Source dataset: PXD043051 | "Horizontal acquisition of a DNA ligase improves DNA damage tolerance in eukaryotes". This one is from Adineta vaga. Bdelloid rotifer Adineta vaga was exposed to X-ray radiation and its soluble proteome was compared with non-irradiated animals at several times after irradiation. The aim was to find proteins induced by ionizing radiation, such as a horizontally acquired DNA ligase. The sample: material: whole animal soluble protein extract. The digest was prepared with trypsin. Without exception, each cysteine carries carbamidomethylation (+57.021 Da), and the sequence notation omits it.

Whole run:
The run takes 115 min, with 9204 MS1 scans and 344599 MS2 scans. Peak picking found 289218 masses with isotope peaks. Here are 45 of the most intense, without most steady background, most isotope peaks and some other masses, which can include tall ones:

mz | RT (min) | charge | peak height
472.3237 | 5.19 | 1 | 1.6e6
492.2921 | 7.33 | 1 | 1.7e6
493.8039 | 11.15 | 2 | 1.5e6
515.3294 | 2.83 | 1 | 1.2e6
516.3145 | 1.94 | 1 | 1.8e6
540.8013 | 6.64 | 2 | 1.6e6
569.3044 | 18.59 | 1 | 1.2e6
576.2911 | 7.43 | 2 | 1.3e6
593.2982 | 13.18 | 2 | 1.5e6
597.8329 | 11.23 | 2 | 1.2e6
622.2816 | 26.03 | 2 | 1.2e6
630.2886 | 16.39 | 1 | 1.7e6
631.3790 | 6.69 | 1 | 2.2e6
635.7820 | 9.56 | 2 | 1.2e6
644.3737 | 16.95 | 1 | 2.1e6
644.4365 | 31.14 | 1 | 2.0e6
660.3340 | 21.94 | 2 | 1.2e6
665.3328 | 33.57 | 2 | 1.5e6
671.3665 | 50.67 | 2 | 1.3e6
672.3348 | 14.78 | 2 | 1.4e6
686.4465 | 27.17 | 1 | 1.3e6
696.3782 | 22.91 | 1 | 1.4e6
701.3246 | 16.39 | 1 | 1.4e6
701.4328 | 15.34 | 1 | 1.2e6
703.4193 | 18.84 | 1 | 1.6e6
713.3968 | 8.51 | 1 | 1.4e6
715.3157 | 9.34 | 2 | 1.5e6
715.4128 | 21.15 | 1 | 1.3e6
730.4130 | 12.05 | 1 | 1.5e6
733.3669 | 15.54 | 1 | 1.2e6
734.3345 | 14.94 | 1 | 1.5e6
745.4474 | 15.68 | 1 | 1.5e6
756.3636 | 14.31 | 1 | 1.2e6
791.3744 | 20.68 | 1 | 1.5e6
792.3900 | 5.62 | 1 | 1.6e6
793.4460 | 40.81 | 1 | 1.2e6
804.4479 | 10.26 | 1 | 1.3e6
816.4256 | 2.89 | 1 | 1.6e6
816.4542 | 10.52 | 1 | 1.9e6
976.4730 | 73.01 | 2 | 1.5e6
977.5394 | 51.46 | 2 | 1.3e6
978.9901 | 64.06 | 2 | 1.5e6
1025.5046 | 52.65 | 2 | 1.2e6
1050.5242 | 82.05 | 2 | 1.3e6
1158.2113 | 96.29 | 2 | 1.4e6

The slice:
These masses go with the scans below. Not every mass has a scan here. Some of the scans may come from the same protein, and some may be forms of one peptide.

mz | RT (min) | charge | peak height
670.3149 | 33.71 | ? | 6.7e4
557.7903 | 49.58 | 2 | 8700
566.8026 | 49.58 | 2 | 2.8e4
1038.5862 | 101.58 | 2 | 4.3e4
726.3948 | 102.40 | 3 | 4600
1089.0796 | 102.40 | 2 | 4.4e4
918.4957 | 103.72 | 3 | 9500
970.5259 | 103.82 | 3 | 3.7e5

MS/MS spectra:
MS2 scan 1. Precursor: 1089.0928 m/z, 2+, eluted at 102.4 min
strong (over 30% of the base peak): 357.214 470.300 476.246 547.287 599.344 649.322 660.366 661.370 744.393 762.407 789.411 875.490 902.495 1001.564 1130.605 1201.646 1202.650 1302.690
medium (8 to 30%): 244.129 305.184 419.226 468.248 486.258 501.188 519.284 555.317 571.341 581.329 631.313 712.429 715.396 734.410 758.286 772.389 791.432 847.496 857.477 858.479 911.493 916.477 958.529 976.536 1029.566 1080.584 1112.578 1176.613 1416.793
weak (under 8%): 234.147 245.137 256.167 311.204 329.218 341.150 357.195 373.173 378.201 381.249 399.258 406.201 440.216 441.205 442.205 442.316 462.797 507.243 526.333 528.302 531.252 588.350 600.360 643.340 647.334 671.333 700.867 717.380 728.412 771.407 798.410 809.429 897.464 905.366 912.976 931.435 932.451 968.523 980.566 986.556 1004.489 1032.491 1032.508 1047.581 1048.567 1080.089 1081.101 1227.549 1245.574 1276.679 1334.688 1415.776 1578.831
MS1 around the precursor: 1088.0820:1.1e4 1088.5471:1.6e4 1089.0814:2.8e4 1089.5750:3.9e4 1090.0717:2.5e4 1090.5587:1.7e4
Peptide call: TAAILEYLTAEVLELAGNASK, 0.99
From: Histone H2A (EDS130_LOCUS3061, A0A813QF60, Adineta ricciae)
Marked peaks: {"y2": 234.147, "b3": 244.129, "int(AAI)": 256.167, "y3": 305.184, "a4": 329.218, "b4": 357.214, "int(YLT)": 378.201, "int(LEY)": 406.201, "y4": 419.226, "b5": 470.300, "y5": 476.246, "int(EYLT)": 507.243, "int(ILEY)": 519.284, "y6": 547.287, "b6-H2O": 581.329, "b6": 599.344, "y7-NH3": 643.340, "y7": 660.366, "a7": 734.410, "b7-H2O": 744.393, "b7": 762.407, "y8-H2O": 771.407, "y8-NH3": 772.389, "y8": 789.411, "a8": 847.496, "b8-H2O": 857.477, "b8": 875.490, "y9": 902.495, "b9-H2O": 958.529, "b9": 976.536, "y10": 1001.564, "b10-H2O": 1029.566, "b10": 1047.581, "p-H2O++": 1080.089, "p-NH3++": 1080.584, "y11": 1130.605, "b11": 1176.613, "y12": 1201.646, "y12 isotope": 1202.650, "y13": 1302.690, "y14": 1415.776, "y15": 1578.831}

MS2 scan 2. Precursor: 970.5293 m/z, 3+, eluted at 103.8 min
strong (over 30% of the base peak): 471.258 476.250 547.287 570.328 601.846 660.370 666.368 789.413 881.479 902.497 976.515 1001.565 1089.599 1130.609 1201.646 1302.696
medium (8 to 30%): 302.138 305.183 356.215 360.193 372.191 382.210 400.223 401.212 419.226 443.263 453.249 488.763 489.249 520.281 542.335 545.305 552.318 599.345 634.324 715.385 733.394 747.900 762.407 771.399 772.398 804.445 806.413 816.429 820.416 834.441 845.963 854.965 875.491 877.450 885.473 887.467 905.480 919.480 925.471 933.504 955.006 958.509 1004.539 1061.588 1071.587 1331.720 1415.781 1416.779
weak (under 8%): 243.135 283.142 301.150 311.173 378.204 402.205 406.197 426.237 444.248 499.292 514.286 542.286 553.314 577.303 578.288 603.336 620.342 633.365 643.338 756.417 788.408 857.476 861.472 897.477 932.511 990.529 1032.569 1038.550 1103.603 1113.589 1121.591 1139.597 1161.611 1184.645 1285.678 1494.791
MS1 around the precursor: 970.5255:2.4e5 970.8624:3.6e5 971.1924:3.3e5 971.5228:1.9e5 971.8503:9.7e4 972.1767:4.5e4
Compared with scan 1, the neutral mass is about 732.40 Da heavier. Shared peaks include scan 1's y7, y8, y9, y10, y11, y12, y13 and y14. Shifted by that mass: that scan's b3 to 976.515 (b11 here), b4 to 1089.599 (b12 here), b6 to 1331.720 (b14 here), b7 to 1494.791 (b15 here).
Peptide call: VGATAAVYTAAILEYLTAEVLELAGNASK, 0.99
From: Histone H2A (EDS130_LOCUS3061, A0A813QF60, Adineta ricciae)
Marked peaks: {"int(LE)": 243.135, "int(GATA)": 301.150, "int(TAE)": 302.138, "y3": 305.183, "b4-H2O": 311.173, "int(YLT-H2O)": 360.193, "int(YLT)": 378.204, "b5-H2O": 382.210, "b5": 400.223, "y4-H2O": 401.212, "int(LEY)": 406.197, "y4": 419.226, "a6": 443.263, "b6-H2O": 453.249, "b6": 471.258, "y5": 476.250, "a7": 542.335, "y6": 547.287, "b7-H2O": 552.318, "b7": 570.328, "y7-NH3": 643.338, "y7": 660.370, "b8-H2O": 715.385, "b8": 733.394, "y8-H2O": 771.399, "y8": 789.413, "b9-H2O": 816.429, "b9": 834.441, "y9-NH3": 885.473, "b10-H2O": 887.467, "y9": 902.497, "b10": 905.480, "b11-H2O": 958.509, "b11": 976.515, "y10": 1001.565, "b12-H2O": 1071.587, "b12": 1089.599, "y11-NH3": 1113.589, "y11": 1130.609, "y22-H2O++": 1161.611, "y12": 1201.646, "y13-NH3": 1285.678, "y13": 1302.696, "b14": 1331.720, "y14": 1415.781, "y14 isotope": 1416.779, "b15": 1494.791}

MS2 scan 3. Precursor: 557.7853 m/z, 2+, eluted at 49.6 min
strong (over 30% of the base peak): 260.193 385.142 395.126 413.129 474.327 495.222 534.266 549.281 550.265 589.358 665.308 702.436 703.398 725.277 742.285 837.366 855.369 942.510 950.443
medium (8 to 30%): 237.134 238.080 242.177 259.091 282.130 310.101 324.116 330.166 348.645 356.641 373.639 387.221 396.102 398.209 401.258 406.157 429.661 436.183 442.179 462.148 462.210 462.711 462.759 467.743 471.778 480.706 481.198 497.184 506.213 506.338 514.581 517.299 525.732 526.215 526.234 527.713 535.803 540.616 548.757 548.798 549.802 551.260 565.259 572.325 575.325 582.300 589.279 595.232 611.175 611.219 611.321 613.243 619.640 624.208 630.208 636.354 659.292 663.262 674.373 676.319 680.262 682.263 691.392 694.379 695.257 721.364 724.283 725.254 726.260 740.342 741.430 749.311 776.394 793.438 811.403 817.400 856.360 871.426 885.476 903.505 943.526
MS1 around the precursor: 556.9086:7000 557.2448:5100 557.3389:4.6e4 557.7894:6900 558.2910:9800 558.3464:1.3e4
Peptide call: GDEE[Dehydrated]LDTLIK, 0.35; or GDE[Dehydrated]ELDTLIK, 0.35; or GD[Dehydrated]EELDTLIK, 0.20
From: Histone H2A (EDS130_LOCUS3061, A0A813QF60, Adineta ricciae)
Marked peaks for the leading candidate: {"y2": 260.193, "int(LDT)": 330.166, "b4": 413.129, "y8-H2O++": 462.759, "y4": 474.327, "b5": 526.215, "y5-NH3": 572.325, "y5": 589.358, "y6": 702.436, "b7-H2O": 724.283, "b7": 742.285, "b8-H2O": 837.366, "b8": 855.369, "y8": 942.510, "b9-H2O": 950.443}

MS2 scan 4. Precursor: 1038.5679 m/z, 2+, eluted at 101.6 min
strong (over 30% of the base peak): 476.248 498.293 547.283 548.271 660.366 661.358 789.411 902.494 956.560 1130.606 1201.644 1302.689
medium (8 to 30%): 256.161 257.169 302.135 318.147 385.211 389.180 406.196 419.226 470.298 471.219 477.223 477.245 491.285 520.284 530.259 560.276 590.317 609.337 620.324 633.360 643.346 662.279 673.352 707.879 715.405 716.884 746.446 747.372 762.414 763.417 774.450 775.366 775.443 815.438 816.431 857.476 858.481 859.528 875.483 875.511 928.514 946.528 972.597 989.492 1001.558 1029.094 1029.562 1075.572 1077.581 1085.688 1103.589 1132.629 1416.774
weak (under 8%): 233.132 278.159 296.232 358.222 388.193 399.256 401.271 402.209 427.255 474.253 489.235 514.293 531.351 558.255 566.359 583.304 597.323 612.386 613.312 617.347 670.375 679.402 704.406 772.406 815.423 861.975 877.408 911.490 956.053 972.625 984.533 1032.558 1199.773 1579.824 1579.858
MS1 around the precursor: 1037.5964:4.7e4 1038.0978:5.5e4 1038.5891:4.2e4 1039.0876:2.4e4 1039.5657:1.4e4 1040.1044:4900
Compared with scan 1, this peptide measures about 101.05 Da lighter. Recurring here: scan 1's y6, y7, y8, y9, y10, y11, y12 and y13. Shifted by that mass: scan 1's b4 to 256.161 (b3 here), b6 to 498.293 (b5 here), b7 to 661.358 (b6 here), b8 to 774.450 (b7 here), b9 to 875.483 (b8 here).
Peptide call: AAILEYLTAEVLELAGNASK, 0.99
From: Histone H2A (EDS130_LOCUS3061, A0A813QF60, Adineta ricciae)
Marked peaks: {"b3": 256.161, "int(TAE)": 302.135, "int(LEY)": 406.196, "y4": 419.226, "int(AILE)": 427.255, "a5": 470.298, "y5": 476.248, "b5": 498.293, "y6-NH3": 530.259, "y6": 547.283, "a6": 633.360, "b6-H2O": 643.346, "y7": 660.366, "b6": 661.358, "a7": 746.446, "b7": 774.450, "y8": 789.411, "b8-H2O": 857.476, "b8-H2O isotope": 858.481, "b8": 875.483, "y9": 902.494, "b9-H2O": 928.514, "b9": 946.528, "y10-NH3": 984.533, "y10": 1001.558, "p-H2O++": 1029.562, "b10": 1075.572, "y11": 1130.606, "y12": 1201.644, "y13": 1302.689, "b13": 1416.774}

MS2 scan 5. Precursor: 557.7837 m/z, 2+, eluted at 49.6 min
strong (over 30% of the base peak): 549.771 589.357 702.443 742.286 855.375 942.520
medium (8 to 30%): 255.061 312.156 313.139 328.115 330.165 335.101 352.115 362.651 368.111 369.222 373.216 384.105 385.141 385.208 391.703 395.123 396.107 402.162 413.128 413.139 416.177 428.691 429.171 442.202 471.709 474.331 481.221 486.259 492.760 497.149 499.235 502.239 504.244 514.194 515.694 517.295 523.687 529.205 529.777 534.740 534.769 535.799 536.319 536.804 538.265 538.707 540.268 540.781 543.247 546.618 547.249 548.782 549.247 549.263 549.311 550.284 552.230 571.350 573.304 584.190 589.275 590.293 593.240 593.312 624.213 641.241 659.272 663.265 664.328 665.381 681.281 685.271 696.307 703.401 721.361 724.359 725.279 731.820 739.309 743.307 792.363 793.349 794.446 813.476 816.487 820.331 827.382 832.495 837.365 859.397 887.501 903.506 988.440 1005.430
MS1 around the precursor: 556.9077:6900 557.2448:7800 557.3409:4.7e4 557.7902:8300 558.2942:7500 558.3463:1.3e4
Peptide call: GDEE[Dehydrated]LDTLIK, 0.60; or GDE[Dehydrated]ELDTLIK, 0.15; or GD[Dehydrated]EELDTLIK, 0.10
From: Histone H2A (EDS130_LOCUS3061, A0A813QF60, Adineta ricciae)
Marked peaks for the leading candidate: {"int(LDT-H2O)": 312.156, "int(LDT)": 330.165, "b4-H2O": 395.123, "b4": 413.128, "y4": 474.331, "p-H2O++": 548.782, "p-NH3++": 549.263, "y5-H2O": 571.350, "y5": 589.357, "b6": 641.241, "y6": 702.443, "b7": 742.286, "y7": 813.476, "a8": 827.382, "b8-H2O": 837.365, "b8": 855.375, "y8": 942.520}

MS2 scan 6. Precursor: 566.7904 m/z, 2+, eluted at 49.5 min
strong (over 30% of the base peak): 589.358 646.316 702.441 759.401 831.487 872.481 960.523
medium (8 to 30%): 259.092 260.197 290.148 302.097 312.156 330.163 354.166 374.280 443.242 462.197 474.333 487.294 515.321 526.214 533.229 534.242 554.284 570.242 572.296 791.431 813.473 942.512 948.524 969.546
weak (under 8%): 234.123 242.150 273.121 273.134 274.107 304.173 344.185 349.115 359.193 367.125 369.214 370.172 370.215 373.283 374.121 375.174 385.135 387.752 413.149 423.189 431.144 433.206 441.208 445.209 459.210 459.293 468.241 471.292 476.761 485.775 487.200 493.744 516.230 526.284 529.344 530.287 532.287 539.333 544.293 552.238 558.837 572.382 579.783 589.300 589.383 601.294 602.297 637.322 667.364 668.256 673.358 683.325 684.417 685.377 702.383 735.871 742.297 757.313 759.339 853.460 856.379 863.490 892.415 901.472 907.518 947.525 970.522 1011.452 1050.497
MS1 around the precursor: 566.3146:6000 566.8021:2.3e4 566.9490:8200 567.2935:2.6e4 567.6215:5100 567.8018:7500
Peptide call: GDEELDTLIK, 0.99
From: Histone H2A (EDS130_LOCUS3061, A0A813QF60, Adineta ricciae)
Marked peaks: {"y2": 260.197, "a3": 274.107, "b3": 302.097, "y3": 373.283, "int(DEE)": 374.121, "b4": 431.144, "int(ELDT)": 459.210, "y4": 474.333, "b5-H2O": 526.214, "y5": 589.358, "y6": 702.441, "b7-H2O": 742.297, "y7-H2O": 813.473, "y7": 831.487, "y8-H2O": 942.512, "y8": 960.523}

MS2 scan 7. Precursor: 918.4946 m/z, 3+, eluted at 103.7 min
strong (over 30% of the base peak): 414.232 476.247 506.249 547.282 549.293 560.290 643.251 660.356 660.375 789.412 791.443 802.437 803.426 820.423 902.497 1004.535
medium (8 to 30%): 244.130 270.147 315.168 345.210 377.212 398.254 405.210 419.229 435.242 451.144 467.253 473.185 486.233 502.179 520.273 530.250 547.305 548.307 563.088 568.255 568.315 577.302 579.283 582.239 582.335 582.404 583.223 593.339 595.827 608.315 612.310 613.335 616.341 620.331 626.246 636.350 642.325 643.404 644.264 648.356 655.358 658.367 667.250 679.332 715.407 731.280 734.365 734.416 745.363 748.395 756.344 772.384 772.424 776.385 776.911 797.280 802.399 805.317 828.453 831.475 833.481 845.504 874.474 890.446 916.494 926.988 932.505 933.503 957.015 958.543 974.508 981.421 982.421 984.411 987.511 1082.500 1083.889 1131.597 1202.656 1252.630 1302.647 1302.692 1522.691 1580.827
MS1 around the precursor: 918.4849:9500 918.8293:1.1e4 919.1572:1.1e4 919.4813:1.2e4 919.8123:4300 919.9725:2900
Against scan 2, this peptide measures about 156.10 Da lighter. Shared peaks include that scan's y4, y5, y6, y7, y8, y9 and y13. Moved by the same mass: that scan's b7 to 414.232 (b5 here), b8 to 577.302 (b6 here), b11 to 820.423 (b9 here), b12 to 933.503 (b10 here).
Peptide call: ATAAVYTAAILEYLTAEVLELAGNASK, 0.99
From: Histone H2A (EDS130_LOCUS3061, A0A813QF60, Adineta ricciae)
Marked peaks: {"b3": 244.130, "b4": 315.168, "b5": 414.232, "y4": 419.229, "y5": 476.247, "y6-NH3": 530.250, "y6": 547.282, "b6": 577.302, "y7": 660.375, "y8-NH3": 772.384, "y8": 789.412, "b9-H2O": 802.399, "b9": 820.423, "y9": 902.497, "b10": 933.503, "y13": 1302.692}

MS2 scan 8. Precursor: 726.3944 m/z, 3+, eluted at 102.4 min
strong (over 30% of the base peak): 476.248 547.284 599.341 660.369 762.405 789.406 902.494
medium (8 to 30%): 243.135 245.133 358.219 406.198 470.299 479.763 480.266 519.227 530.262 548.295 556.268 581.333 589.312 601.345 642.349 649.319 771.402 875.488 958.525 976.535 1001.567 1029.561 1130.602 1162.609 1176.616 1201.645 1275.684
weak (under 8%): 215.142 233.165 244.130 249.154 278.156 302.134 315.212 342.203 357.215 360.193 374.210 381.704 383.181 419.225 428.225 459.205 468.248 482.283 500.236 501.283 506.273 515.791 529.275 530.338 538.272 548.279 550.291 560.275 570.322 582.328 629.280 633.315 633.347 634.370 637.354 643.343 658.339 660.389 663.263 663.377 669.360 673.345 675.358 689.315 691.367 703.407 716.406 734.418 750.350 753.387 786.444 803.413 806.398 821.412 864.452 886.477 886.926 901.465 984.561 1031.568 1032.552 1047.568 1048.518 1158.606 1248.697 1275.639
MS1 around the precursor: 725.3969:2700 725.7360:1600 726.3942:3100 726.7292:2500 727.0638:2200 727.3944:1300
Same neutral mass as scan 1, in a different charge state and at about the same time. The peaks in common include scan 1's y5, y6, y7, y8, y9, y10, y11 and y12.
Peptide call: TAAILEYLTAEVLELAGNASK, 0.99
From: Histone H2A (EDS130_LOCUS3061, A0A813QF60, Adineta ricciae)
Marked peaks: {"int(LE)": 243.135, "b3": 244.130, "int(TAE)": 302.134, "int(EVL)": 342.203, "b4": 357.215, "int(LEY)": 406.198, "y4": 419.225, "b5": 470.299, "y5": 476.248, "y10++": 501.283, "y6-H2O": 529.275, "y6-NH3": 530.262, "y6": 547.284, "b6-H2O": 581.333, "b6": 599.341, "y7-NH3": 643.343, "y7": 660.369, "b7": 762.405, "y8-H2O": 771.402, "y8": 789.406, "b8": 875.488, "y9": 902.494, "b9-H2O": 958.525, "b9": 976.535, "y10": 1001.567, "b10-H2O": 1029.561, "b10": 1047.568, "y11": 1130.602, "b11-H2O": 1158.606, "b11": 1176.616, "y12": 1201.645, "b12": 1275.684}

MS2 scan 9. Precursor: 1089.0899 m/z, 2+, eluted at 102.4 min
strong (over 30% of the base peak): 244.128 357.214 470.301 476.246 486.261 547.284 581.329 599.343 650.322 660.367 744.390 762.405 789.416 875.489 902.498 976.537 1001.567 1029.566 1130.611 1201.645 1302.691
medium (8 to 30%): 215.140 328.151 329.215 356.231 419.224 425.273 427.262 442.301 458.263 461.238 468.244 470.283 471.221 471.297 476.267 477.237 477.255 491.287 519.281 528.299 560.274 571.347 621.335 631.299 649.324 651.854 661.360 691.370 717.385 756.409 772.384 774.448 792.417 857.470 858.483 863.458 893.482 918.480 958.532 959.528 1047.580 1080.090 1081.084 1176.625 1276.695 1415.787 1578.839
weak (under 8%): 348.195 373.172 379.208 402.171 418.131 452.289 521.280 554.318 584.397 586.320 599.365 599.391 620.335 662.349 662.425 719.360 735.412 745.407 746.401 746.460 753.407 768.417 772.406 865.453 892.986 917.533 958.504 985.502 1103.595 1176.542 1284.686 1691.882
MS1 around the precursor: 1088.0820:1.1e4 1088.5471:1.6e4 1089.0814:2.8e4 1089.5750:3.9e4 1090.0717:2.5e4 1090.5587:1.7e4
Same neutral mass as scan 8, in a different charge state and at about the same time. The peaks in common include scan 8's y5, y6, y7, y8, y9, y10, y11 and y12.
Peptide call: TAAILEYLTAEVLELAGNASK, 0.99
From: Histone H2A (EDS130_LOCUS3061, A0A813QF60, Adineta ricciae)
Marked peaks: {"int(LT)": 215.140, "b3": 244.128, "b4": 357.214, "y4": 419.224, "a5": 442.301, "b5-H2O": 452.289, "b5": 470.301, "y5": 476.246, "int(ILEY)": 519.281, "y6": 547.284, "a6": 571.347, "b6-H2O": 581.329, "b6": 599.343, "y13++": 651.854, "y7": 660.367, "b7-H2O": 744.390, "b7": 762.405, "y8-NH3": 772.384, "y8": 789.416, "b8-H2O": 857.470, "b8": 875.489, "y9": 902.498, "b9-H2O": 958.532, "b9": 976.537, "y10": 1001.567, "b10-H2O": 1029.566, "b10": 1047.580, "p-H2O++": 1080.090, "y11": 1130.611, "b11": 1176.625, "y12": 1201.645, "y13-H2O": 1284.686, "y13": 1302.691, "y14": 1415.787, "y15": 1578.839}

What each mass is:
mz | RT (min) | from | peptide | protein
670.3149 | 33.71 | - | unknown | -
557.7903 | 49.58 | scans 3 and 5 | GDEE[Dehydrated]LDTLIK (site uncertain) | Histone H2A (A0A813QF60)
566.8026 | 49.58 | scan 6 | GDEELDTLIK | Histone H2A (A0A813QF60)
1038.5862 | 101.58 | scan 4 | AAILEYLTAEVLELAGNASK | Histone H2A (A0A813QF60)
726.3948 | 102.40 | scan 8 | TAAILEYLTAEVLELAGNASK | Histone H2A (A0A813QF60)
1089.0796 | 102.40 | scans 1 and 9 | TAAILEYLTAEVLELAGNASK | Histone H2A (A0A813QF60)
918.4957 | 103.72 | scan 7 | ATAAVYTAAILEYLTAEVLELAGNASK | Histone H2A (A0A813QF60)
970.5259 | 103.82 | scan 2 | VGATAAVYTAAILEYLTAEVLELAGNASK | Histone H2A (A0A813QF60)

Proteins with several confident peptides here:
- Scans 1, 2, 3, 4, 5, 6, 7, 8 and 9: 5 peptides of Histone H2A (EDS130_LOCUS3061, A0A813QF60, Adineta ricciae). These scans cover residues 507-535 and 553-562 of its 599 residues.